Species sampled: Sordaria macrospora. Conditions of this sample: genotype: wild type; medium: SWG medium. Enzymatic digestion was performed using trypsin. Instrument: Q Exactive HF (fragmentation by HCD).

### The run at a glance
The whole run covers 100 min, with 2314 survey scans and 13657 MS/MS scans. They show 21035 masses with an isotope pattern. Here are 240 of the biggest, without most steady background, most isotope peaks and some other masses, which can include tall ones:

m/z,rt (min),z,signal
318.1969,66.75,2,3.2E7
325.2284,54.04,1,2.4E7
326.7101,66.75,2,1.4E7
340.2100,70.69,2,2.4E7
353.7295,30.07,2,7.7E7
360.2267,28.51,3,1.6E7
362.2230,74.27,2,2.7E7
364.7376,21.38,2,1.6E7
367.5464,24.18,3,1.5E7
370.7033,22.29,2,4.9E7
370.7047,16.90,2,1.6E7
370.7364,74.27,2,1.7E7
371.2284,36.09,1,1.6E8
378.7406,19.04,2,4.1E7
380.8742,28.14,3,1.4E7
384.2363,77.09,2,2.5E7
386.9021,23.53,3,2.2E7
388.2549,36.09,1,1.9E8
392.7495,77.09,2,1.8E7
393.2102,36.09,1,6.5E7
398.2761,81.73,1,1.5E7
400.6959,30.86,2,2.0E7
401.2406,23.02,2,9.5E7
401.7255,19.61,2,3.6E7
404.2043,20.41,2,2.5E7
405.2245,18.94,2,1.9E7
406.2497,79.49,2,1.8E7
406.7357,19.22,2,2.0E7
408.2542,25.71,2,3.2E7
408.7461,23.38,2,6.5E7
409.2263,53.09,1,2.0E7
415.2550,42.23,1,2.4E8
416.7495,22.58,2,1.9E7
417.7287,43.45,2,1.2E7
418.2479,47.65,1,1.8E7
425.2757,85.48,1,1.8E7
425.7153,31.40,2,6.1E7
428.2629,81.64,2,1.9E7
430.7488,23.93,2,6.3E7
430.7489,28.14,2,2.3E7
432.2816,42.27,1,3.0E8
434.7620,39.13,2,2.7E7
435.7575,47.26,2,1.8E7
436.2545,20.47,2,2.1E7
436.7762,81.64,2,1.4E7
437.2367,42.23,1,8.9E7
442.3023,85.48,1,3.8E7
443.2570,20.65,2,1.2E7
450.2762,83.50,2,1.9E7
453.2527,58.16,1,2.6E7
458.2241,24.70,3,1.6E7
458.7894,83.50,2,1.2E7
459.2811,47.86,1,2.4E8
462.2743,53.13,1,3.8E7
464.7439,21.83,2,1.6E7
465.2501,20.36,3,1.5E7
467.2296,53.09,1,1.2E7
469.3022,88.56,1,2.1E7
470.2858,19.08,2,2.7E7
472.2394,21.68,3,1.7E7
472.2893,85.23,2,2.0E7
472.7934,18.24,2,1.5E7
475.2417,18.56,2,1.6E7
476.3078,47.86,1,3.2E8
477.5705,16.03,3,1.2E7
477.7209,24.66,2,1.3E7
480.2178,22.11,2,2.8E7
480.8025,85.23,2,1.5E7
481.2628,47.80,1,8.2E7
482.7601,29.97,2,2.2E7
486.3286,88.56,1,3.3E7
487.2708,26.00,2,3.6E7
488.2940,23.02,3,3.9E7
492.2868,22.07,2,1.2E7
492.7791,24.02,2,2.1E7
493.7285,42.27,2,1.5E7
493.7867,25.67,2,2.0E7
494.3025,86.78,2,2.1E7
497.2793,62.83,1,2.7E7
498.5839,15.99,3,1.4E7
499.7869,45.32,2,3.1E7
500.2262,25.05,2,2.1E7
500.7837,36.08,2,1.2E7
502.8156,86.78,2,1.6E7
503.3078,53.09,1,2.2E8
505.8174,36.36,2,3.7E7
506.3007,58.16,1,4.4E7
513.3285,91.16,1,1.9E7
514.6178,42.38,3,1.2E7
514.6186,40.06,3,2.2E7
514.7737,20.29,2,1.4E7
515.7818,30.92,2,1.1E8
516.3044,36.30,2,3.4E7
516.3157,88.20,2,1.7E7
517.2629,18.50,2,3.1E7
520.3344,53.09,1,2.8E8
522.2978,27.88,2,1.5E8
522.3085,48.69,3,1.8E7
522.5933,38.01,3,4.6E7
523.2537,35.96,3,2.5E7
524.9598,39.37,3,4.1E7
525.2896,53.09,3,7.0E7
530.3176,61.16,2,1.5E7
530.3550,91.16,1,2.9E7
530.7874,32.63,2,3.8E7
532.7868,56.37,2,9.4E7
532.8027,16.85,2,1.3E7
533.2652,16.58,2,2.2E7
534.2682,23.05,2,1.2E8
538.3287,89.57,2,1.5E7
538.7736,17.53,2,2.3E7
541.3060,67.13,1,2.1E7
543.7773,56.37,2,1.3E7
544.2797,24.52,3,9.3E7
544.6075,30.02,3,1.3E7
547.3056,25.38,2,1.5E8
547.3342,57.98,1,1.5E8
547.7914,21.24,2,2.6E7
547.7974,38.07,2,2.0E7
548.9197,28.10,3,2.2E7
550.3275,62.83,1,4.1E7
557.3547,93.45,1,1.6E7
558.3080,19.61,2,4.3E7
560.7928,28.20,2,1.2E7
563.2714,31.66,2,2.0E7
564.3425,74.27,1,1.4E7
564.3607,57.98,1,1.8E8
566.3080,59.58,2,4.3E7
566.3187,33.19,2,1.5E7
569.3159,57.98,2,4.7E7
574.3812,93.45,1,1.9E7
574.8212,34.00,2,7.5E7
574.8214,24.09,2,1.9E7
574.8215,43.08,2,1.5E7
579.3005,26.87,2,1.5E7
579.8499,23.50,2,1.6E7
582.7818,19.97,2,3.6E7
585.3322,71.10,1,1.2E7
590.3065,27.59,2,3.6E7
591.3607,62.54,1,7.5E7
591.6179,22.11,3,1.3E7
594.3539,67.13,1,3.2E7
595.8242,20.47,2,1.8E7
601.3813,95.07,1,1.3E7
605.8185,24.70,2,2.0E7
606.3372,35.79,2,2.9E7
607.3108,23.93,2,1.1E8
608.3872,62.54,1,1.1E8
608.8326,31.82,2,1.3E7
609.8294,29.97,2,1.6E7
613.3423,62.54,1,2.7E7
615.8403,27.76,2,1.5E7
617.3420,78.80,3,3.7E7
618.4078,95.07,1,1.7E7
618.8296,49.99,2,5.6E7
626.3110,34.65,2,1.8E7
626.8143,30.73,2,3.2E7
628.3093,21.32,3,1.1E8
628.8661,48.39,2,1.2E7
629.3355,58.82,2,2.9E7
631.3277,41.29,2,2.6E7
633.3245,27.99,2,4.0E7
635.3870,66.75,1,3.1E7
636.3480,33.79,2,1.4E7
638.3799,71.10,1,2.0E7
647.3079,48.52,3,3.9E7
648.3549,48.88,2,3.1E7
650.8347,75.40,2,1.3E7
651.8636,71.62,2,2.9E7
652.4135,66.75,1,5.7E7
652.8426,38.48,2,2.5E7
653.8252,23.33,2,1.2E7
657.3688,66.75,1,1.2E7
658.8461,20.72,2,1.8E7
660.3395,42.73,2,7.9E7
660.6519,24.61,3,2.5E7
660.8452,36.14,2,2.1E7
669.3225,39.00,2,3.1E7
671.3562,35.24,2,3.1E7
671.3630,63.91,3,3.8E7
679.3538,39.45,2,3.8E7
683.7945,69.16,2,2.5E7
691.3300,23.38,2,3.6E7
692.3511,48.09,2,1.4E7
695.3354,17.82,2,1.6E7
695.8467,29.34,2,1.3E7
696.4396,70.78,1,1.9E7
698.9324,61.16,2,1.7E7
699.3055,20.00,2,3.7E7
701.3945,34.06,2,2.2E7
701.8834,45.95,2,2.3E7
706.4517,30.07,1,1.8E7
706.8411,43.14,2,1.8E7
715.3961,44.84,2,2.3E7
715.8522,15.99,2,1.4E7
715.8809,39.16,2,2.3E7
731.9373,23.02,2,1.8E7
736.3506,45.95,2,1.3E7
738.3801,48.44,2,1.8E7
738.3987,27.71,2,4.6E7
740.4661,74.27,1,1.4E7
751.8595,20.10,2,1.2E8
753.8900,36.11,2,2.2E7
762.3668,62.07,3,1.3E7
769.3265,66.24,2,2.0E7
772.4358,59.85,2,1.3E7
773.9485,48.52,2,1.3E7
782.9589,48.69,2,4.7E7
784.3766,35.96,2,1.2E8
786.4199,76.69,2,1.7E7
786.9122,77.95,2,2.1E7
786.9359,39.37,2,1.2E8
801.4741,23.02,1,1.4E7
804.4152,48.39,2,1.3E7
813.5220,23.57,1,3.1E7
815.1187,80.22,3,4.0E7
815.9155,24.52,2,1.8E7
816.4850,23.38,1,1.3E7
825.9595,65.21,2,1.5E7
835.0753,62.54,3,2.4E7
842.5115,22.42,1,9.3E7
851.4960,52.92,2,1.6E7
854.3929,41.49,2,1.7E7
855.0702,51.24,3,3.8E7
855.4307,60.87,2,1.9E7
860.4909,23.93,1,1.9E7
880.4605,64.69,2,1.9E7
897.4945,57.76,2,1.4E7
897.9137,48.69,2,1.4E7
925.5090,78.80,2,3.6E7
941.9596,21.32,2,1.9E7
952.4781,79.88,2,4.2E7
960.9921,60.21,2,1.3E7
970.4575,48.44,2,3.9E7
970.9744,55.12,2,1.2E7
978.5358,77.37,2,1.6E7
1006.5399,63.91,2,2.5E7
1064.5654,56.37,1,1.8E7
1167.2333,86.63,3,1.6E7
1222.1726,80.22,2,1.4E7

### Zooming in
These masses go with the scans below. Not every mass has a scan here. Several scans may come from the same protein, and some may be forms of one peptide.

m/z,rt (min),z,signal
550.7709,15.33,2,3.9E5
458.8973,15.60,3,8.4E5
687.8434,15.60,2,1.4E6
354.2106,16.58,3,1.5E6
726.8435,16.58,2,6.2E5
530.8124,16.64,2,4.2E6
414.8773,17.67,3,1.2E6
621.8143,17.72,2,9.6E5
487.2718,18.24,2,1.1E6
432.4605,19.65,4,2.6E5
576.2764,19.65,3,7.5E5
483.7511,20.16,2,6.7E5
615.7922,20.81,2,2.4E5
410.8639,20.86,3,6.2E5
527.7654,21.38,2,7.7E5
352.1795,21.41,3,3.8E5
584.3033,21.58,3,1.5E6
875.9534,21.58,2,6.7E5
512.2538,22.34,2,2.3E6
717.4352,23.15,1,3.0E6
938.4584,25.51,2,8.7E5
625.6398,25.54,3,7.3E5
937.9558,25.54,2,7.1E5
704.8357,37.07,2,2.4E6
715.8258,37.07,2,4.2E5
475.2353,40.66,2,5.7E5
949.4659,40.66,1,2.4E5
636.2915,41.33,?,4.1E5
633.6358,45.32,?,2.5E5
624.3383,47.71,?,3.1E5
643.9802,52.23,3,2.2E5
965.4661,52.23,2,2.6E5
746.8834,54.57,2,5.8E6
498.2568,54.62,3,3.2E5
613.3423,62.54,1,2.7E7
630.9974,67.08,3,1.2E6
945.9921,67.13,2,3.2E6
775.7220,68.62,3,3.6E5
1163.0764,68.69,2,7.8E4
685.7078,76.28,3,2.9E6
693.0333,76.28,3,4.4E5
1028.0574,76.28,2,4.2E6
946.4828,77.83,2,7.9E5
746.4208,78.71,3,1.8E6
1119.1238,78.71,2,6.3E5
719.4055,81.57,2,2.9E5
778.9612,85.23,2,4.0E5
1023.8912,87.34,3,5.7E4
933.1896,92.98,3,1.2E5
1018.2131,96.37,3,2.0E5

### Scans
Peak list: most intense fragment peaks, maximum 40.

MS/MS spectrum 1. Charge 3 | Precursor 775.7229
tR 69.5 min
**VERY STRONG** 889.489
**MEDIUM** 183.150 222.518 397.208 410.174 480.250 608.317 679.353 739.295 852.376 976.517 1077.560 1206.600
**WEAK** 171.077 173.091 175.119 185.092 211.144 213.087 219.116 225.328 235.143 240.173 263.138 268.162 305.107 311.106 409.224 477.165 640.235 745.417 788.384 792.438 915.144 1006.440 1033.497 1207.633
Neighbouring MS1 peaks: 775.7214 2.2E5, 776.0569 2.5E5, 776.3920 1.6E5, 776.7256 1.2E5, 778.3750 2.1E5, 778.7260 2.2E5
Annotation: {"y1": 175.119, "y3": 409.224, "y4": 480.250, "y5": 608.317, "y6": 679.353, "y7": 792.438, "y8": 889.489, "y9": 976.517, "y10": 1077.560, "y11": 1206.600, "b2": 263.138, "b3": 410.174, "b6": 739.295, "b7": 852.376, "b9": 1006.440, "b7-CH4SO": 788.384, "a2": 235.143, "int. IP-CO": 183.150, "int. SP": 185.092, "int. IP": 211.144, "int. YM[Oxidation]": 311.106, "int. PGIE": 397.208, "int. M[Oxidation]VDD": 477.165}
Plausible peptides:
  VYM[Oxidation]VDDIPGIETSPLAQAYAR, probability 0.99

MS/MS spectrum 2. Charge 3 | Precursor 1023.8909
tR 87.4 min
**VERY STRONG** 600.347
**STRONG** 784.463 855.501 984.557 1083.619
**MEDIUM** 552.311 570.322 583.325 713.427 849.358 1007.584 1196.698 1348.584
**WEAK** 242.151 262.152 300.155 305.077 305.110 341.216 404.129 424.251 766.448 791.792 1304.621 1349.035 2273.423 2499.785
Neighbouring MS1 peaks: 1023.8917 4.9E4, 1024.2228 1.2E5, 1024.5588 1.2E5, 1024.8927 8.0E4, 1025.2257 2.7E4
Annotation: {"y2": 262.152, "y6": 600.347, "y7": 713.427, "y8": 784.463, "y9": 855.501, "y10": 984.557, "y11": 1083.619, "y12": 1196.698, "b2": 242.151, "b5": 570.322, "y6-NH3": 583.325, "y8-H2O": 766.448, "b5-H2O": 552.311, "b9-H2O": 1007.584, "int. VEA": 300.155, "int. VIQ": 341.216}
Plausible peptides:
  QIQTVIQTIGQFC[Carbamidomethyl]ENLIVEAAIPGAISR, probability 0.90

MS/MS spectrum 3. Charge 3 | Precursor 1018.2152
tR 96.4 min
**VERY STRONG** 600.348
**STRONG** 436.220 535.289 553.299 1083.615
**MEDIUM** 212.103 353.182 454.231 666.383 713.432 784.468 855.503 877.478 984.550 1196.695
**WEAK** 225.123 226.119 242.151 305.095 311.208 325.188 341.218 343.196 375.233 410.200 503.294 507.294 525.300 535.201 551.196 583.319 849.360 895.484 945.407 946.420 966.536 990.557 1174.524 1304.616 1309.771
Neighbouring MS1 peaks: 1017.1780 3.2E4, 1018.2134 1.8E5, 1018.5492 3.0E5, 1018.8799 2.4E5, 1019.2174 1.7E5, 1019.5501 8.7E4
Relative to scan 2, this peptide measures about 17.03 Da lighter. Recurring here: that scan's y6, y7, y8, y9, y10, y11 and y12. Shifted by that mass: scan 2's b2 to 225.123, b5 to 553.299.
Annotation: {"y3": 375.233, "y5": 503.294, "y6": 600.348, "y7": 713.432, "y8": 784.468, "y9": 855.503, "y10": 984.550, "y11": 1083.615, "y12": 1196.695, "y13": 1309.771, "b2": 225.123, "b3": 353.182, "b4": 454.231, "b5": 553.299, "b6": 666.383, "b8": 895.484, "y6-NH3": 583.319, "y10-H2O": 966.536, "b4-H2O": 436.220, "b5-H2O": 535.289, "b8-H2O": 877.478, "b9-H2O": 990.557, "a3": 325.188, "a5": 525.300, "int. PGA": 226.119, "int. IQ": 242.151, "int. VIQ": 341.218, "int. IQT": 343.196, "int. FC[Carbamidomethyl]EN": 551.196}
Plausible peptides:
  [Gln->pyro-Glu]-QIQTVIQTIGQFC[Carbamidomethyl]ENLIVEAAIPGAISR, probability 0.99

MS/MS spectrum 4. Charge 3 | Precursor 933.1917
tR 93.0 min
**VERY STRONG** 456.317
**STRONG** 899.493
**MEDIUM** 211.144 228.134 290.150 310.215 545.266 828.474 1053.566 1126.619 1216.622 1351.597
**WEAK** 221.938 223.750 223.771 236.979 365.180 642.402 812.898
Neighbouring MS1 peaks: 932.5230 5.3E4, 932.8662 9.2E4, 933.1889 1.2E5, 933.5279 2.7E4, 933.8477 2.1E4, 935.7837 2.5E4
Annotation: {"y4": 456.317, "y5": 642.402, "y10": 1126.619, "b2": 211.144, "b9": 899.493, "b11": 1053.566, "b12": 1216.622, "int. IN": 228.134, "int. PGYIN": 545.266}
Plausible peptides:
  LPFTVVNGAPGYINLLDALNAWPLVK as its M+2 isotope, probability 0.75
  LPFTVVNGAPGYIN[Deamidated]LLDALNAWPLVK as its M+1 isotope, probability 0.10
The extra dalton could be deamidation or an isotope peak.

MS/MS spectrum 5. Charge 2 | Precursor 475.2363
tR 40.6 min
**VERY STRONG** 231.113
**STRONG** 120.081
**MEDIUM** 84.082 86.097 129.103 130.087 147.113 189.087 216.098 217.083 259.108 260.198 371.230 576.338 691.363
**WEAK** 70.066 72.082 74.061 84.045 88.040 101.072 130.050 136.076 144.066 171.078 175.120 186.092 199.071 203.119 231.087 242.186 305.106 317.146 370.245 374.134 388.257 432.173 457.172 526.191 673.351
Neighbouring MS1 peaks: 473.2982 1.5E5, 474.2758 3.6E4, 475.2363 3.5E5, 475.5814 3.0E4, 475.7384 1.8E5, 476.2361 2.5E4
Annotation: {"y1": 147.113, "y2": 260.198, "y3": 388.257, "y5": 576.338, "y6": 691.363, "b2": 259.108, "b3": 374.134, "y1-H2O": 129.103, "y1-NH3": 130.087, "y2-H2O": 242.186, "y3-H2O": 370.245, "y3-NH3": 371.230, "y6-H2O": 673.351, "b4-H2O": 457.172, "a1": 84.045, "a2": 231.113, "int. TS-H2O": 171.078, "int. TS": 189.087, "int. DT-H2O": 199.071, "int. SQ": 216.098, "int. DT": 217.083, "int. TSQ": 317.146, "int. DTSQ": 432.173, "immonium T": 74.061, "immonium K-NH3": 84.082, "immonium L/I": 86.097, "immonium D": 88.040, "immonium Q": 101.072, "immonium F": 120.081}
Plausible peptides:
  [Gln->pyro-Glu]-QFDTSQLK, probability 0.99

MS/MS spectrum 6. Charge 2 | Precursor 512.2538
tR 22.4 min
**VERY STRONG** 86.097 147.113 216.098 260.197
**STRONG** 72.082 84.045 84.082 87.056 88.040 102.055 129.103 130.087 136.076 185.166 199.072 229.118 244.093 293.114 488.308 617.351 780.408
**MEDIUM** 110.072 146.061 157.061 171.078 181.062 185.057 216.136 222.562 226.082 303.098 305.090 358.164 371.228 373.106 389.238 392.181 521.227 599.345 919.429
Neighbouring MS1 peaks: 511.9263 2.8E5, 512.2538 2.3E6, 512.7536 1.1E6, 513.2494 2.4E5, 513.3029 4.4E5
Annotation: {"y1": 147.113, "y2": 260.197, "y3": 389.238, "y4": 488.308, "y5": 617.351, "y6": 780.408, "b2": 244.093, "y1-H2O": 129.103, "y1-NH3": 130.087, "y3-H2O": 371.228, "y5-H2O": 599.345, "b2-H2O": 226.082, "a1": 87.056, "a2": 216.098, "int. EV": 229.118, "int. EY": 293.114, "int. EVE": 358.164, "int. YEV": 392.181, "int. EYEV": 521.227, "immonium V": 72.082, "immonium E-H2O": 84.045, "immonium K-NH3": 84.082, "immonium L/I": 86.097, "immonium E": 102.055, "immonium Y": 136.076}
Plausible peptides:
  NEYEVEIK, probability 0.99

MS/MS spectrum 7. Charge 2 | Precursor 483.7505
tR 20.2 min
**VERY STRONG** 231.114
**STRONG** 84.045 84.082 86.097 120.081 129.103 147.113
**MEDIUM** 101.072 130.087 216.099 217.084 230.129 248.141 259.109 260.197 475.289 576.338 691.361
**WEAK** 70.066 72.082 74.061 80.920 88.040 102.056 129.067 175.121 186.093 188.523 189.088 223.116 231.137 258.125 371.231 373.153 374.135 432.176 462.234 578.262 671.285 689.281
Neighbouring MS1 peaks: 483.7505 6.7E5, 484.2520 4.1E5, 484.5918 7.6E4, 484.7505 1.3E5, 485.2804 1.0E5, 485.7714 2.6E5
Relative to scan 5, the neutral mass is about 17.03 Da heavier. The peaks in common include that scan's y1, y2, y5 and y6.
Annotation: {"y1": 147.113, "y2": 260.197, "y4": 475.289, "y5": 576.338, "y6": 691.361, "y1-H2O": 129.103, "y1-NH3": 130.087, "y3-NH3": 371.231, "b2-H2O": 258.125, "b2-NH3": 259.109, "b3-H2O": 373.153, "b3-NH3": 374.135, "b6-H2O": 689.281, "a1": 101.072, "a2": 248.141, "int. TS": 189.088, "int. SQ": 216.099, "int. DT": 217.084, "int. DTSQ": 432.176, "immonium T": 74.061, "immonium Q-NH3": 84.045, "immonium K-NH3": 84.082, "immonium L/I": 86.097, "immonium D": 88.040, "immonium F": 120.081}
Plausible peptides:
  QFDTSQLK, probability 0.99

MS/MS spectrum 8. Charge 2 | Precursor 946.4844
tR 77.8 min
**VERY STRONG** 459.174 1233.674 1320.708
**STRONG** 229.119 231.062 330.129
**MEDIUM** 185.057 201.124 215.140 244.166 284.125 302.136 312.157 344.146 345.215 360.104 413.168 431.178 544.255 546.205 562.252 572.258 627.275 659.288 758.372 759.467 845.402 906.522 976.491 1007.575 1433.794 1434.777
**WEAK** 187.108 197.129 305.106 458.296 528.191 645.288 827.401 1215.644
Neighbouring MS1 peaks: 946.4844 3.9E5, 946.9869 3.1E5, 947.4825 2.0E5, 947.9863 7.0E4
Annotation: {"y2": 244.166, "y3": 345.215, "y4": 458.296, "y7": 759.467, "y8": 906.522, "y9": 1007.575, "y11": 1233.674, "y12": 1320.708, "y13": 1433.794, "b2": 231.062, "b3": 330.129, "b4": 459.174, "b5": 572.258, "b6": 659.288, "a3": 302.136, "a4": 431.178, "int. TI-H2O": 197.129, "int. IS": 201.124, "int. TI": 215.140, "int. VE": 229.119, "int. DVE": 344.146, "int. PETFS": 562.252}
Plausible peptides:
  N[Deamidated]DVEISPETFSTIITPK, probability 0.95

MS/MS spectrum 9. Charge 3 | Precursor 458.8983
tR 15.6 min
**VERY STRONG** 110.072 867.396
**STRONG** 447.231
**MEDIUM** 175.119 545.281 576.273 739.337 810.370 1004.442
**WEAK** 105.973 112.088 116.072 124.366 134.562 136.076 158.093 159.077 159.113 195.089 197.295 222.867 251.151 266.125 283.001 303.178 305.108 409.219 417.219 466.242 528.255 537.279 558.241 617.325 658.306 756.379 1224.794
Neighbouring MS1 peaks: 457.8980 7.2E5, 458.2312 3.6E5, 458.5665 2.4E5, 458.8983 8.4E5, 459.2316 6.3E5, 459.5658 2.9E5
Annotation: {"y1": 175.119, "y4": 447.231, "y5": 576.273, "y6": 739.337, "y7": 810.370, "y8": 867.396, "y1-NH3": 158.093, "a2": 159.113, "int. SA": 159.077, "int. HG": 195.089, "int. LH": 251.151, "int. HGA": 266.125, "int. SALH": 409.219, "immonium H": 110.072, "immonium R-NH3": 112.088, "immonium Y": 136.076}
Plausible peptides:
  VSALHGAYEGQSR, probability 0.99

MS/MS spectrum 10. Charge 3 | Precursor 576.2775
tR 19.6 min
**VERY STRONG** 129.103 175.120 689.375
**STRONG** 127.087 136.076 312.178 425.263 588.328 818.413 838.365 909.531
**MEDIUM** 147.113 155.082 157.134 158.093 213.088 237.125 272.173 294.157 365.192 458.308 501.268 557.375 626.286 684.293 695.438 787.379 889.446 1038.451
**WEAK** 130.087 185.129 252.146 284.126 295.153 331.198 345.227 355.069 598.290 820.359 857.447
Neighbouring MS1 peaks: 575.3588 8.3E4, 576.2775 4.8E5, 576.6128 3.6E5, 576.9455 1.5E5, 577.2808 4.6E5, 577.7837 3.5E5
Annotation: {"y1": 175.120, "y2": 312.178, "y3": 425.263, "y4": 588.328, "y5": 689.375, "y6": 818.413, "y7": 889.446, "b2": 155.082, "b6": 626.286, "b8": 838.365, "b10": 1038.451, "y1-NH3": 158.093, "y2-NH3": 295.153, "b8-H2O": 820.359, "a2": 127.087, "a6": 598.290, "int. PD": 213.088, "int. PGE": 284.126, "immonium Y": 136.076}
Plausible peptides:
  GPGEREPDAETYLHR, probability 0.99
Likely also present: GVHAVWPEQK [z=2] - y1 147.113, b3 294.157, b4 365.192, y4 501.268, y7 857.447

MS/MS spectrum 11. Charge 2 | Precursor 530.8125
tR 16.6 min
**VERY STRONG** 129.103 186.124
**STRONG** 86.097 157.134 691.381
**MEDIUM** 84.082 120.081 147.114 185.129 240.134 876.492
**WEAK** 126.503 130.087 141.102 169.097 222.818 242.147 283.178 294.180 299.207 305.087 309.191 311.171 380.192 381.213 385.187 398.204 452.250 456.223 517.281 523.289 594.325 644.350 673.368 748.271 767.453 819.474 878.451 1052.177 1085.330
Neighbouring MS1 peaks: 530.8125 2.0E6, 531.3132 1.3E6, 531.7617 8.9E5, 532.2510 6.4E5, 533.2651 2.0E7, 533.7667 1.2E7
Annotation: {"y1": 147.114, "y2": 294.180, "y3": 381.213, "y4": 452.250, "y5": 523.289, "y6": 594.325, "y7": 691.381, "y8": 819.474, "y9": 876.492, "b2": 185.129, "b3": 242.147, "b9": 767.453, "y1-H2O": 129.103, "y1-NH3": 130.087, "y7-H2O": 673.368, "a2": 157.134, "int. PA-CO": 141.102, "int. PA": 169.097, "int. GK": 186.124, "int. PAA": 240.134, "int. GKP": 283.178, "int. LGK": 299.207, "int. PAAA": 311.171, "int. PAAAS": 398.204, "immonium K-NH3": 84.082, "immonium L/I": 86.097, "immonium F": 120.081}
Plausible peptides:
  ALGKPAAASFK, probability 0.99

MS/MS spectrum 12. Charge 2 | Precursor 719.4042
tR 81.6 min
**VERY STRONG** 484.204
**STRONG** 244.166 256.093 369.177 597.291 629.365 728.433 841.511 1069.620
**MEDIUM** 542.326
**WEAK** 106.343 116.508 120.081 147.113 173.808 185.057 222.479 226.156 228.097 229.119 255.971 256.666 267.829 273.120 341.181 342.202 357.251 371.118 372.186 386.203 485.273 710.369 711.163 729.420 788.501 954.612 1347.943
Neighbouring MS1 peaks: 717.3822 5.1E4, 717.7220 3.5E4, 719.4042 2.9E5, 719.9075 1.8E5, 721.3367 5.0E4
Annotation: {"y1": 147.113, "y2": 244.166, "y3": 357.251, "y5": 542.326, "y6": 629.365, "y7": 728.433, "y8": 841.511, "y9": 954.612, "y10": 1069.620, "b2": 185.057, "b3": 256.093, "b4": 369.177, "b5": 484.204, "b6": 597.291, "b7": 710.369, "y2-H2O": 226.156, "a3": 228.097, "a4": 341.181, "int. ID": 229.119, "int. SGQ": 273.120, "int. IDL": 342.202, "int. VSGQ": 372.186, "int. SGQL": 386.203}
Plausible peptides:
  SN[Ammonia-loss]AIDLLVSGQLPK, probability 0.70

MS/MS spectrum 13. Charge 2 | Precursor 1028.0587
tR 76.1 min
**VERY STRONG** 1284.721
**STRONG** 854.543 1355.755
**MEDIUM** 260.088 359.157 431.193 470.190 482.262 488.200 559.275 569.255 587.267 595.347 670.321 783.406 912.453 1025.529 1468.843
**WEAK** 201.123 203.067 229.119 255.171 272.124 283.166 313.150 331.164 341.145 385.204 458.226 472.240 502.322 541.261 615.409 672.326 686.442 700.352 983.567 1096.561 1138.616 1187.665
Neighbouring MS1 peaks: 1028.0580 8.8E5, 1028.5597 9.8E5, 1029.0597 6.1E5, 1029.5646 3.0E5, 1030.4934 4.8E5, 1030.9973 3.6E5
Annotation: {"y4": 502.322, "y5": 615.409, "y6": 686.442, "y8": 854.543, "y9": 983.567, "y11": 1187.665, "y12": 1284.721, "y13": 1355.755, "y14": 1468.843, "b2": 229.119, "b5": 488.200, "b6": 587.267, "b7": 700.352, "b5-H2O": 470.190, "b6-H2O": 569.255, "a2": 201.123, "a6": 559.275, "int. SD": 203.067, "int. SDG": 260.088, "int. DGV": 272.124, "int. VSDG": 359.157, "int. PGFE": 431.193, "int. PAAIE": 482.262, "int. PAAIEI": 595.347}
Plausible peptides:
  EVSDGVIAPGFEPAAIEILK, probability 0.99

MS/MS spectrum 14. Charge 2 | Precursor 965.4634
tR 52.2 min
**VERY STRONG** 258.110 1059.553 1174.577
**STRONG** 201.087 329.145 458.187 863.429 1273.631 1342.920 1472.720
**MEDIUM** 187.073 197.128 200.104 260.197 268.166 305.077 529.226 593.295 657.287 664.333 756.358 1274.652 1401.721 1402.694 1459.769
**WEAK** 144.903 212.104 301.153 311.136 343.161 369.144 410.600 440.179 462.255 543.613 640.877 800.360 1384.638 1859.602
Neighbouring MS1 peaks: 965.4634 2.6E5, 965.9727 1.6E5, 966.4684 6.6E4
Annotation: {"y2": 260.197, "y4": 462.255, "y5": 593.295, "y6": 664.333, "y8": 863.429, "y10": 1059.553, "y11": 1174.577, "y12": 1273.631, "y13": 1401.721, "y14": 1472.720, "b3": 258.110, "b4": 329.145, "b5": 458.187, "b6": 529.226, "b7": 657.287, "b8": 756.358, "b4-H2O": 311.136, "b5-H2O": 440.179, "a4": 301.153, "int. GE": 187.073, "int. PV": 197.128, "int. AQ": 200.104, "int. EA": 201.087, "int. PVA": 268.166, "int. QVD": 343.161}
Plausible peptides:
  AGEAEAQVDPVAQAMSDIK, probability 0.99

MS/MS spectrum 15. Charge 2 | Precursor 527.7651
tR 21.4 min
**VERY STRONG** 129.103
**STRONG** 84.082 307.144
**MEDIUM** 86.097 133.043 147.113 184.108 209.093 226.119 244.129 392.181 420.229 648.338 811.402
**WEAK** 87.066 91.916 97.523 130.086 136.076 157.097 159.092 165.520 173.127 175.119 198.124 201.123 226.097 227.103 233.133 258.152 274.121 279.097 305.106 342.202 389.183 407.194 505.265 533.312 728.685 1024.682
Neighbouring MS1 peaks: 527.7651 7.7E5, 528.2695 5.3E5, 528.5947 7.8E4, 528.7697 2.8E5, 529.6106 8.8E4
Annotation: {"y1": 147.113, "y2": 307.144, "y3": 420.229, "y4": 533.312, "y5": 648.338, "y6": 811.402, "b2": 244.129, "b3": 407.194, "y1-H2O": 129.103, "y1-NH3": 130.086, "b2-H2O": 226.119, "b2-NH3": 227.103, "b3-H2O": 389.183, "int. LC[Carbamidomethyl]": 274.121, "int. YD": 279.097, "int. DIL": 342.202, "int. YDI": 392.181, "int. YDIL": 505.265, "immonium K-NH3": 84.082, "immonium L/I": 86.097, "immonium C(cam)": 133.043, "immonium Y": 136.076}
Plausible peptides:
  DKYDILC[Carbamidomethyl]K, probability 0.99

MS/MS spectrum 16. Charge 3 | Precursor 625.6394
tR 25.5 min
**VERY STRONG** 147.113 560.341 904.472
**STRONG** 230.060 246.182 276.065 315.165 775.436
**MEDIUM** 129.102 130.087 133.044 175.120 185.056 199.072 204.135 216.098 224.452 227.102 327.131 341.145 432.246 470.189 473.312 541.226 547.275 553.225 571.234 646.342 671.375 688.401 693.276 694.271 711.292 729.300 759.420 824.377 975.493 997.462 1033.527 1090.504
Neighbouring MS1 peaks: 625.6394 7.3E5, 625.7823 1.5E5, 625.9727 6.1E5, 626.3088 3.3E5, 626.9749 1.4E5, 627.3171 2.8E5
Annotation: {"y1": 147.113, "y2": 246.182, "y4": 473.312, "y5": 560.341, "y6": 688.401, "y7": 775.436, "y8": 904.472, "y9": 1033.527, "b5": 541.226, "b7": 729.300, "y1-H2O": 129.102, "y1-NH3": 130.087, "y6-NH3": 671.375, "b7-H2O": 711.292, "b8-H2O": 824.377, "int. SQ": 216.098, "int. PE": 227.102, "int. SNL": 315.165, "int. PEN": 341.145, "int. PENE": 470.189, "int. PENET": 571.234}
Plausible peptides:
  APENETSIEESQSNLVK, probability 0.99

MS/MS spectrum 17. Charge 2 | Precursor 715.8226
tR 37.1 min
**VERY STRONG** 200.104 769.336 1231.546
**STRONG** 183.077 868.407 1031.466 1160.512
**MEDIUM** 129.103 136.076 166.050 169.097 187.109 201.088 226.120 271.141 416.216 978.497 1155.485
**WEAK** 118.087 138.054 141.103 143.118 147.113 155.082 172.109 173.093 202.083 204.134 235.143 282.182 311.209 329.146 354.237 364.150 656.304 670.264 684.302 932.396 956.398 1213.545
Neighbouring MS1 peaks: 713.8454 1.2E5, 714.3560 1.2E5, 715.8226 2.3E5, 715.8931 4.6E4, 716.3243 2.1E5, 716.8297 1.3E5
Annotation: {"y1": 118.087, "y8": 769.336, "y9": 868.407, "y10": 1031.466, "y11": 1160.512, "y12": 1231.546, "b2": 200.104, "b3": 271.141, "b11": 1155.485, "y12-H2O": 1213.545, "b2-NH3": 183.077, "a2": 172.109, "int. AT-H2O": 155.082, "int. AT": 173.093, "int. AE": 201.088, "int. QAE": 329.146, "int. AEY": 364.150, "immonium Y": 136.076}
Plausible peptides:
  AQAEYVPSATDSAV and a sodium ion in place of a proton (+21.982 Da), position not fixed by the fragments, probability 0.90

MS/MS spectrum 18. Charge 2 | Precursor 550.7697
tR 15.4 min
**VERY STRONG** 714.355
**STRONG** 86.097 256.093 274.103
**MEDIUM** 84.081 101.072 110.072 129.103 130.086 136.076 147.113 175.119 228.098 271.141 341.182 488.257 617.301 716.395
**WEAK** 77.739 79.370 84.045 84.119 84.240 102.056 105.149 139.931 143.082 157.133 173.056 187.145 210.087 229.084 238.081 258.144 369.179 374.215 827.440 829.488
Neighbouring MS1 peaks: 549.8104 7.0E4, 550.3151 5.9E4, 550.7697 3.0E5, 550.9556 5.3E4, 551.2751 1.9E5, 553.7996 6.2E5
Annotation: {"y1": 175.119, "y3": 374.215, "y4": 488.257, "y5": 617.301, "y6": 714.355, "y7": 827.440, "b2": 173.056, "b3": 274.103, "b3-H2O": 256.093, "b4-H2O": 369.179, "immonium E-H2O": 84.045, "immonium L/I": 86.097, "immonium Q": 101.072, "immonium E": 102.056}
Plausible peptides:
  DGTLPENAQR, probability 0.99

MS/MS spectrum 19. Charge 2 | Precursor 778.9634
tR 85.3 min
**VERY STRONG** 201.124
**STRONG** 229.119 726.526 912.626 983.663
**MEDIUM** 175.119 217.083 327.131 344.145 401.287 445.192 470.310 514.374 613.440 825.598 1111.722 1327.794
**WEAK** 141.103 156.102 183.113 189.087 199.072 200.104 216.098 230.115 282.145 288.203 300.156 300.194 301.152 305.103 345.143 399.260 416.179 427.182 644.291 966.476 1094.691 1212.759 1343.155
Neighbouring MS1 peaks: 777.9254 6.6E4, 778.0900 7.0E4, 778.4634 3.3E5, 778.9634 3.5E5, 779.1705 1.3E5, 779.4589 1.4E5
Annotation: {"y1": 175.119, "y2": 288.203, "y3": 401.287, "y4": 514.374, "y5": 613.440, "y6": 726.526, "y7": 825.598, "y8": 912.626, "y9": 983.663, "y10": 1111.722, "y11": 1212.759, "y12": 1327.794, "b2": 229.119, "b3": 344.145, "b4": 445.192, "b6": 644.291, "y10-NH3": 1094.691, "b4-H2O": 427.182, "a2": 201.124, "int. DT-CO": 189.087, "int. DT-H2O": 199.072, "int. QA": 200.104, "int. DT": 217.083, "int. TQ": 230.115, "int. SVI": 300.194, "int. TQA": 301.152, "int. DTQ-H2O": 327.131, "int. DTQ": 345.143, "int. SVIV": 399.260, "int. DTQA": 416.179}
Plausible peptides:
  DIDTQASVIVLLLR as its M+1 isotope, probability 0.99

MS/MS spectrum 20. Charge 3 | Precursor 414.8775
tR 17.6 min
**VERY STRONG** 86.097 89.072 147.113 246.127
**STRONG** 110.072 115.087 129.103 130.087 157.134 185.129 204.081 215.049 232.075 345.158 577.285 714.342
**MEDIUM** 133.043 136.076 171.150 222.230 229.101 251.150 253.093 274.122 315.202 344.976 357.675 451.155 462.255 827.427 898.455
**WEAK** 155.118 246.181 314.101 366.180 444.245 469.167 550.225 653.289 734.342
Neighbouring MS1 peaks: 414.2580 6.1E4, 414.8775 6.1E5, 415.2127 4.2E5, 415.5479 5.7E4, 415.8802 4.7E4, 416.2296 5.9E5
Annotation: {"y1": 147.113, "y2": 246.181, "y4": 462.255, "y5": 577.285, "y6": 714.342, "y6^2+": 357.675, "y7": 827.427, "y8": 898.455, "b2": 232.075, "b3": 345.158, "y1-H2O": 129.103, "y1-NH3": 130.087, "y3-H2O": 315.202, "y4-H2O": 444.245, "a2": 204.081, "int. LA-CO": 157.134, "int. LA": 185.129, "int. C[Carbamidomethyl]L-CO": 246.127, "int. LH": 251.150, "int. HD": 253.093, "int. C[Carbamidomethyl]L": 274.122, "int. LHD": 366.180, "int. HDES": 469.167, "immonium L/I": 86.097, "immonium H": 110.072, "immonium C(cam)": 133.043}
Plausible peptides:
  AC[Carbamidomethyl]LALHDESVK, probability 0.99

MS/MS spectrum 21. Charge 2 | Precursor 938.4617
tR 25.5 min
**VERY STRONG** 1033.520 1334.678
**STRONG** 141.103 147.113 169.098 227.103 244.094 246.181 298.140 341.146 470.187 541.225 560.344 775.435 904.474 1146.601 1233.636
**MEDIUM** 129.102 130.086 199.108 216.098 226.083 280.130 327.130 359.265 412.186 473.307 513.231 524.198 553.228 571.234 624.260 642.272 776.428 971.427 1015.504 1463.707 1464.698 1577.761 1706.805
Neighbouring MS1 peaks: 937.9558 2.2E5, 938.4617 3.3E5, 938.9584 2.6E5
Annotation: {"y1": 147.113, "y2": 246.181, "y3": 359.265, "y4": 473.307, "y5": 560.344, "y7": 775.435, "y8": 904.474, "y9": 1033.520, "y10": 1146.601, "y11": 1233.636, "y12": 1334.678, "y13": 1463.707, "y14": 1577.761, "y15": 1706.805, "b2": 169.098, "b3": 298.140, "b4": 412.186, "b5": 541.225, "b6": 642.272, "b9": 971.427, "y1-H2O": 129.102, "y1-NH3": 130.086, "y9-H2O": 1015.504, "b3-H2O": 280.130, "b5-NH3": 524.198, "b6-H2O": 624.260, "a2": 141.103, "a5": 513.231, "int. PE-CO": 199.108, "int. SQ": 216.098, "int. EN-H2O": 226.083, "int. PE": 227.103, "int. EN": 244.094, "int. PEN": 341.146, "int. PENE": 470.187, "int. PENET": 571.234, "y13 isotope": 1464.698}
Plausible peptides:
  APENETSIEESQSNLVK as its M+1 isotope, probability 0.99

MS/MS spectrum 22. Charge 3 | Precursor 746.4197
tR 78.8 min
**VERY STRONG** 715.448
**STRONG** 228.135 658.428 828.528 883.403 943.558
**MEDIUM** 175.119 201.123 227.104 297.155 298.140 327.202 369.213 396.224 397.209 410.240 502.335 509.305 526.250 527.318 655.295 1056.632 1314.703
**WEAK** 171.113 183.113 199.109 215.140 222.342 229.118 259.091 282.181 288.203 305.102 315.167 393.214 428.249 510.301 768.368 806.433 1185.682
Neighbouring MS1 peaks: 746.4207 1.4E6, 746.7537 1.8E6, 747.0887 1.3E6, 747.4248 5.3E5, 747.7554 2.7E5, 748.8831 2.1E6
Annotation: {"y1": 175.119, "y2": 288.203, "y4": 502.335, "y6": 658.428, "y7": 715.448, "y8": 828.528, "y9": 943.558, "y10": 1056.632, "y11": 1185.682, "b2": 228.135, "b3": 327.202, "b4": 428.249, "b5": 527.318, "b4-H2O": 410.240, "b5-H2O": 509.305, "b8-H2O": 806.433, "int. AV": 171.113, "int. VT-H2O": 183.113, "int. PE-CO": 199.109, "int. VT": 201.123, "int. TL": 215.140, "int. PE": 227.104, "int. VE": 229.118, "int. EE": 259.091, "int. NVT-H2O": 297.155, "int. PEA": 298.140, "int. NVT": 315.167, "int. VPEA": 397.209, "int. PEAVE": 526.250, "int. PEAVEE": 655.295}
Plausible peptides:
  INVTVPEAVEEIDIGGVTLIR, probability 0.99

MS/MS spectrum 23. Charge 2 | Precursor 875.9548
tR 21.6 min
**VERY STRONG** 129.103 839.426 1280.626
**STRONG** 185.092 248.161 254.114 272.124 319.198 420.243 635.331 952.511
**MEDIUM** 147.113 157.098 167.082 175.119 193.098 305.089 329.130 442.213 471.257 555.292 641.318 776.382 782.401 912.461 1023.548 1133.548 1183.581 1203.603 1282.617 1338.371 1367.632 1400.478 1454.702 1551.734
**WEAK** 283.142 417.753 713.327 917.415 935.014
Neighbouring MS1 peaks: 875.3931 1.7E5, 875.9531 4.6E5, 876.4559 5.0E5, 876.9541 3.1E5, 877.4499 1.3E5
Annotation: {"y1": 147.113, "y2": 248.161, "y3": 319.198, "y4": 420.243, "y6": 635.331, "y7": 782.401, "y8": 839.426, "y9": 952.511, "y10": 1023.548, "y11": 1183.581, "y12": 1280.626, "y14": 1454.702, "y15": 1551.734, "y15^2+": 776.382, "b5": 471.257, "b9": 912.461, "b12": 1203.603, "y1-H2O": 129.103, "int. PS-CO": 157.098, "int. PS-H2O": 167.082, "int. PS": 185.092, "int. PSS-H2O": 254.114, "int. PSS": 272.124, "int. PC[Carbamidomethyl]A": 329.130, "int. PC[Carbamidomethyl]AL": 442.213}
Plausible peptides:
  KAPSSPC[Carbamidomethyl]ALGFSQTATK, probability 0.90

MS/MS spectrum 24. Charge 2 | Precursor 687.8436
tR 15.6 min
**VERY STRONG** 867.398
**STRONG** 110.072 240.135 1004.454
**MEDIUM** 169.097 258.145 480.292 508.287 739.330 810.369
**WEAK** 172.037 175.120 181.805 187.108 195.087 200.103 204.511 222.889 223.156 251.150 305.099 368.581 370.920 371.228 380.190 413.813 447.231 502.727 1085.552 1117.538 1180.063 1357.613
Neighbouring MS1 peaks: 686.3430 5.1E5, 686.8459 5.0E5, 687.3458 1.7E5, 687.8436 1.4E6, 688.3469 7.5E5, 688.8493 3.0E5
The same neutral mass as scan 9, at another charge and at about the same time. The peaks in common include that scan's y1, y4, y6, y7 and y8.
Annotation: {"y1": 175.120, "y4": 447.231, "y6": 739.330, "y7": 810.369, "y8": 867.398, "y9": 1004.454, "y9^2+": 502.727, "y10": 1117.538, "b2": 187.108, "b3": 258.145, "b4": 371.228, "b5": 508.287, "b2-H2O": 169.097, "b3-H2O": 240.135, "a5": 480.292, "int. HG": 195.087, "int. LH-CO": 223.156, "int. LH": 251.150, "immonium H": 110.072}
Plausible peptides:
  VSALHGAYEGQSR, probability 0.99

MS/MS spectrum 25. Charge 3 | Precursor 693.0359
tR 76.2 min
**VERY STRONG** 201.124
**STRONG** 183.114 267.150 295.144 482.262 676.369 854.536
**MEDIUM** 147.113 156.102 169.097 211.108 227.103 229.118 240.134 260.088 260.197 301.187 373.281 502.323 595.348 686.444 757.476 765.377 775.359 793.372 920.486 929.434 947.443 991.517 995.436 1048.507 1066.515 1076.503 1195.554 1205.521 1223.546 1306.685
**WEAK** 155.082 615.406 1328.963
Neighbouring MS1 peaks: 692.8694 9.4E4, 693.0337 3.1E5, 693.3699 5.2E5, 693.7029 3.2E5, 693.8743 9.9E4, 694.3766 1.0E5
Compared with scan 13, this peptide measures about 21.98 Da heavier. The peaks in common include that scan's b2, y4, y5, y6 and y8.
Annotation: {"y1": 147.113, "y2": 260.197, "y3": 373.281, "y4": 502.323, "y5": 615.406, "y6": 686.444, "y7": 757.476, "y8": 854.536, "b2": 229.118, "b8": 793.372, "b10": 947.443, "b12": 1223.546, "b2-H2O": 211.108, "b8-H2O": 775.359, "b10-H2O": 929.434, "b11-H2O": 1076.503, "a2": 201.124, "a8": 765.377, "a12": 1195.554, "int. PG": 155.082, "int. AP": 169.097, "int. EP": 227.103, "int. PAA": 240.134, "int. PAAIE": 482.262, "int. PAAIEI": 595.348}
Plausible peptides:
  EVSDGVIAPGFEPAAIEILK, carrying a sodium ion in place of a proton (+21.982 Da) at an undetermined site, probability 0.90

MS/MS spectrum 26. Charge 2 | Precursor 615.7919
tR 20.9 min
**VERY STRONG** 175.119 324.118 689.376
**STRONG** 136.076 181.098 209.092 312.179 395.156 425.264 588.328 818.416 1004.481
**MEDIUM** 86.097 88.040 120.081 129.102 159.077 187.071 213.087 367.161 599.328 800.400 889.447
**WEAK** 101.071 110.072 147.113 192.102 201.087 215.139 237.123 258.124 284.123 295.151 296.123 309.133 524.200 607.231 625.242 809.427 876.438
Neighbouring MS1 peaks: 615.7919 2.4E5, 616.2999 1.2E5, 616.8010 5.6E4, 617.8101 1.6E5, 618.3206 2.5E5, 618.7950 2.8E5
Against scan 10, the neutral mass is about 496.24 Da lighter. Shared peaks include that scan's y1, y2, y3, y4, y5, y6 and y7.
Annotation: {"y1": 175.119, "y2": 312.179, "y3": 425.264, "y4": 588.328, "y5": 689.376, "y6": 818.416, "y7": 889.447, "y8": 1004.481, "y2-NH3": 295.151, "y6-H2O": 800.400, "b2-H2O": 209.092, "b3-H2O": 324.118, "b4-H2O": 395.156, "b5-H2O": 524.200, "b6-H2O": 625.242, "int. DA-CO": 159.077, "int. DA": 187.071, "int. AE": 201.087, "int. PD": 213.087, "int. PDA": 284.123, "immonium L/I": 86.097, "immonium D": 88.040, "immonium H": 110.072, "immonium Y": 136.076}
Plausible peptides:
  EPDAETYLHR, probability 0.99

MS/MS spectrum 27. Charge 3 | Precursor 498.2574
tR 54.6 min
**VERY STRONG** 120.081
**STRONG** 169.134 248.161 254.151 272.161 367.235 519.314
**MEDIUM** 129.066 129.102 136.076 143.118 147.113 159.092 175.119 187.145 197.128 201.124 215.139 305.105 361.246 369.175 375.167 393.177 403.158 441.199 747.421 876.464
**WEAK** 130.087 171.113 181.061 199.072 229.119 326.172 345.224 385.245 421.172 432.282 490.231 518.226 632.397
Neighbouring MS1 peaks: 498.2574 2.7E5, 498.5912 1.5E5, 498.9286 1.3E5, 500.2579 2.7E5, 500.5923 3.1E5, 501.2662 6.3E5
Annotation: {"y1": 147.113, "y2": 248.161, "y3": 361.246, "y4": 432.282, "y5": 519.314, "y6": 632.397, "y7": 747.421, "y8": 876.464, "b4": 421.172, "b5": 518.226, "y1-H2O": 129.102, "y1-NH3": 130.087, "b2-H2O": 199.072, "b4-H2O": 403.158, "a4": 393.177, "a5": 490.231, "int. ISA-H2O": 254.151, "int. ISA": 272.161, "int. PVE": 326.172, "int. ISAI": 385.245, "int. PVED": 441.199, "immonium F": 120.081}
Plausible peptides:
  ESGFPVEDISAITK, probability 0.99

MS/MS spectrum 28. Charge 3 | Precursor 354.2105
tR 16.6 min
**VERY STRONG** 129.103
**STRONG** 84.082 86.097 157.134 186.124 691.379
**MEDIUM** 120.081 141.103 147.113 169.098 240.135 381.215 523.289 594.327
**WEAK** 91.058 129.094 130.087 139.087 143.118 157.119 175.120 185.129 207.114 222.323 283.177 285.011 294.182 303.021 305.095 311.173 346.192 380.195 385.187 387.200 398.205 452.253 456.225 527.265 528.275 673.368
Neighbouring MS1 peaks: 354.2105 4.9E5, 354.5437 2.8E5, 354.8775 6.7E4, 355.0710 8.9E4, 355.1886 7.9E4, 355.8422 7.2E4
The same neutral mass as scan 11, in a different charge state and at about the same time. Recurring here: that scan's b2, y1, y2, y3, y4, y5, y6 and y7.
Annotation: {"y1": 147.113, "y2": 294.182, "y3": 381.215, "y4": 452.253, "y5": 523.289, "y6": 594.327, "y7": 691.379, "y7^2+": 346.192, "b2": 185.129, "y1-H2O": 129.103, "y1-NH3": 130.087, "y7-H2O": 673.368, "a2": 157.134, "int. PA-CO": 141.103, "int. PA": 169.098, "int. GK": 186.124, "int. PAA": 240.135, "int. GKP": 283.177, "int. PAAA": 311.173, "int. PAAAS": 398.205, "immonium K-NH3": 84.082, "immonium L/I": 86.097, "immonium F": 120.081}
Plausible peptides:
  ALGKPAAASFK, probability 0.99

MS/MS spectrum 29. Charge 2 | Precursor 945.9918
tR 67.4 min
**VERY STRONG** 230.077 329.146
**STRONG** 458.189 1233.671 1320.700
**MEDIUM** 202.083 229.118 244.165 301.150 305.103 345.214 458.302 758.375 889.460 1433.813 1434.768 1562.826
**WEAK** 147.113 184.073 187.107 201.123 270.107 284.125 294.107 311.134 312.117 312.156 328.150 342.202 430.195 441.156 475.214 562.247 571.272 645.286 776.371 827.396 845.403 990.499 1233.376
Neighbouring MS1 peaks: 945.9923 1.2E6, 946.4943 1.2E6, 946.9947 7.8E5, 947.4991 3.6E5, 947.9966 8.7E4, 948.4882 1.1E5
Compared with scan 8, the neutral mass is about 0.99 Da lighter. Shared peaks include scan 8's y2, y3, y4, y11 and y12. Moved by the same mass: scan 8's b2 to 230.077, b3 to 329.146, b4 to 458.189, b5 to 571.272.
Annotation: {"y1": 147.113, "y2": 244.165, "y3": 345.214, "y4": 458.302, "y11": 1233.671, "y12": 1320.700, "y14": 1562.826, "b2": 230.077, "b3": 329.146, "b4": 458.189, "b5": 571.272, "b3-H2O": 311.134, "b3-NH3": 312.117, "b4-NH3": 441.156, "a2": 202.083, "a3": 301.150, "a4": 430.195, "int. IS": 201.123, "int. VE": 229.118, "int. PET": 328.150, "int. VEI": 342.202}
Plausible peptides:
  NDVEISPETFSTIITPK, probability 0.99

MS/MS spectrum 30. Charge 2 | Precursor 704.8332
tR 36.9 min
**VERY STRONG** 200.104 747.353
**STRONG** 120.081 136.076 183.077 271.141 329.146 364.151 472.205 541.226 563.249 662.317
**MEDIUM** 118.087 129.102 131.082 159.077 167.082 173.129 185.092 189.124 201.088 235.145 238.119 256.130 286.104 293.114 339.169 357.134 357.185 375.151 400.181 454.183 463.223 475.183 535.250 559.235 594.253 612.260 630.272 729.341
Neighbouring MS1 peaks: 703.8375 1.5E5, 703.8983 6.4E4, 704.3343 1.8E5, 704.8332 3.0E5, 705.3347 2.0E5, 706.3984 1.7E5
Relative to scan 17, the neutral mass is about 21.98 Da lighter. Shared peaks include that scan's b2, b3 and y1. Moved by the same mass: scan 17's y8 to 747.353.
Annotation: {"y1": 118.087, "y2": 189.124, "y8": 747.353, "b2": 200.104, "b3": 271.141, "b4": 400.181, "b5": 563.249, "b6": 662.317, "y8-H2O": 729.341, "b2-NH3": 183.077, "a5": 535.250, "int. PSA-H2O": 238.119, "int. PSA": 256.130, "int. QAE": 329.146, "int. AEY": 364.151, "int. SATD": 375.151, "int. AEYV": 463.223, "int. PSATD": 472.205, "int. PSATDS": 559.235, "immonium Y": 136.076}
Plausible peptides:
  AQAEYVPSATDSAV, probability 0.99

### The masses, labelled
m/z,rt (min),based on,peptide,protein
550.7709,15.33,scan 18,DGTLPENAQR,MGS-like domain-containing protein (A0A8S8ZBR0)
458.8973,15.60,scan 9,VSALHGAYEGQSR,RNA helicase (A0A8S8ZZ79)
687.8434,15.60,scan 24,VSALHGAYEGQSR,RNA helicase (A0A8S8ZZ79)
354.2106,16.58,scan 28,ALGKPAAASFK,MGS-like domain-containing protein (A0A8S8ZBR0)
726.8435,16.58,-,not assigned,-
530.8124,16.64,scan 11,ALGKPAAASFK,MGS-like domain-containing protein (A0A8S8ZBR0)
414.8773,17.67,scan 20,AC[Carbamidomethyl]LALHDESVK,PCI domain-containing protein (A0A8S9A1V5)
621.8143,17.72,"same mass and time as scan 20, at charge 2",AC[Carbamidomethyl]LALHDESVK,PCI domain-containing protein (A0A8S9A1V5)
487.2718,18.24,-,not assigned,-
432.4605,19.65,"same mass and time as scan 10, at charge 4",GPGEREPDAETYLHR,RNA helicase (A0A8S8ZZ79)
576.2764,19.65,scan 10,GPGEREPDAETYLHR,RNA helicase (A0A8S8ZZ79)
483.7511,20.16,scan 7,QFDTSQLK,RNA helicase (A0A8S8ZZ79)
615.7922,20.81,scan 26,EPDAETYLHR,RNA helicase (A0A8S8ZZ79)
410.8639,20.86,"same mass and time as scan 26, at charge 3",EPDAETYLHR,RNA helicase (A0A8S8ZZ79)
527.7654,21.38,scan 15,DKYDILC[Carbamidomethyl]K,RNA helicase (A0A8S8ZZ79)
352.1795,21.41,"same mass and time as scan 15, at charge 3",DKYDILC[Carbamidomethyl]K,RNA helicase (A0A8S8ZZ79)
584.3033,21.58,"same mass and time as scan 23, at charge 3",KAPSSPC[Carbamidomethyl]ALGFSQTATK,PCI domain-containing protein (A0A8S9A1V5)
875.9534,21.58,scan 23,KAPSSPC[Carbamidomethyl]ALGFSQTATK,PCI domain-containing protein (A0A8S9A1V5)
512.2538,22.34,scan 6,NEYEVEIK,RNA helicase (A0A8S8ZZ79)
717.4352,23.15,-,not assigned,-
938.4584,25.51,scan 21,APENETSIEESQSNLVK as its M+1 isotope,RNA helicase (A0A8S8ZZ79)
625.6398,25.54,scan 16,APENETSIEESQSNLVK,RNA helicase (A0A8S8ZZ79)
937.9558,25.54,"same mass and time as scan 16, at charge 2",APENETSIEESQSNLVK,RNA helicase (A0A8S8ZZ79)
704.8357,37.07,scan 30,AQAEYVPSATDSAV,RNA helicase (A0A8S8ZZ79)
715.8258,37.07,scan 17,"AQAEYVPSATDSAV plus a sodium ion in place of a proton (+21.982 Da), site not determined",RNA helicase (A0A8S8ZZ79)
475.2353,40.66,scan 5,[Gln->pyro-Glu]-QFDTSQLK,RNA helicase (A0A8S8ZZ79)
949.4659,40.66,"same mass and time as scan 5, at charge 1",[Gln->pyro-Glu]-QFDTSQLK,RNA helicase (A0A8S8ZZ79)
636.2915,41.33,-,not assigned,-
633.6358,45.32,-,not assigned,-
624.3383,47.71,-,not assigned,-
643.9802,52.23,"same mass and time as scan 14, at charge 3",AGEAEAQVDPVAQAMSDIK,PCI domain-containing protein (A0A8S9A1V5)
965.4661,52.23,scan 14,AGEAEAQVDPVAQAMSDIK,PCI domain-containing protein (A0A8S9A1V5)
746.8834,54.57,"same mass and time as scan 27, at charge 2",ESGFPVEDISAITK,MGS-like domain-containing protein (A0A8S8ZBR0)
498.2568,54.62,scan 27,ESGFPVEDISAITK,MGS-like domain-containing protein (A0A8S8ZBR0)
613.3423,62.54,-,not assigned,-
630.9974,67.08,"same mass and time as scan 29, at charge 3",NDVEISPETFSTIITPK,MGS-like domain-containing protein (A0A8S8ZBR0)
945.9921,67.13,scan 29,NDVEISPETFSTIITPK,MGS-like domain-containing protein (A0A8S8ZBR0)
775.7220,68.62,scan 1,VYM[Oxidation]VDDIPGIETSPLAQAYAR,MGS-like domain-containing protein (A0A8S8ZBR0)
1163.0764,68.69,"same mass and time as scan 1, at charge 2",VYM[Oxidation]VDDIPGIETSPLAQAYAR,MGS-like domain-containing protein (A0A8S8ZBR0)
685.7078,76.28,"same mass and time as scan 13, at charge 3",EVSDGVIAPGFEPAAIEILK,MGS-like domain-containing protein (A0A8S8ZBR0)
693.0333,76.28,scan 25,EVSDGVIAPGFEPAAIEILK with a sodium ion in place of a proton (+21.982 Da); the site is not settled,MGS-like domain-containing protein (A0A8S8ZBR0)
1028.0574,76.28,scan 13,EVSDGVIAPGFEPAAIEILK,MGS-like domain-containing protein (A0A8S8ZBR0)
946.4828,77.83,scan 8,N[Deamidated]DVEISPETFSTIITPK,MGS-like domain-containing protein (A0A8S8ZBR0)
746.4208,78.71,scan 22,INVTVPEAVEEIDIGGVTLIR,MGS-like domain-containing protein (A0A8S8ZBR0)
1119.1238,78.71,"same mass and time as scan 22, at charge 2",INVTVPEAVEEIDIGGVTLIR,MGS-like domain-containing protein (A0A8S8ZBR0)
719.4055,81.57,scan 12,SN[Ammonia-loss]AIDLLVSGQLPK (uncertain),"MGS-like domain-containing protein (A0A8S8ZBR0), if the peptide is right"
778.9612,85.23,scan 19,DIDTQASVIVLLLR as its M+1 isotope,PCI domain-containing protein (A0A8S9A1V5)
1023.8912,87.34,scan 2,QIQTVIQTIGQFC[Carbamidomethyl]ENLIVEAAIPGAISR,RNA helicase (A0A8S8ZZ79)
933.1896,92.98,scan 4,LPFTVVNGAPGYINLLDALNAWPLVK as its M+2 isotope (uncertain),MGS-like domain-containing protein (A0A8S8ZBR0)
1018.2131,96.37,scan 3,[Gln->pyro-Glu]-QIQTVIQTIGQFC[Carbamidomethyl]ENLIVEAAIPGAISR,RNA helicase (A0A8S8ZZ79)

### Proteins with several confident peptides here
- Scans 1, 4, 8, 11, 13, 18, 22, 25, 27, 28 and 29: 8 peptides of MGS-like domain-containing protein (SMACR_05730, A0A8S8ZBR0). These scans cover residues 44-57, 114-134, 225-250, 255-265, 285-305, 336-355 and 391-417 of its 594 residues. Scan 12 may belong here too.
- Scans 2, 3, 5, 6, 7, 9, 10, 15, 16, 17, 21, 24, 26 and 30: 9 peptides of RNA helicase (SMACR_03227, A0A8S8ZZ79). These scans cover residues 34-58, 160-187, 211-218, 300-307, 341-353, 395-409 and 470-483 of its 483 residues.
- Scans 14, 19, 20 and 23: 4 peptides of PCI domain-containing protein (SMACR_03664, A0A8S9A1V5). These scans cover residues 49-67, 257-270, 329-345 and 497-507 of its 554 residues.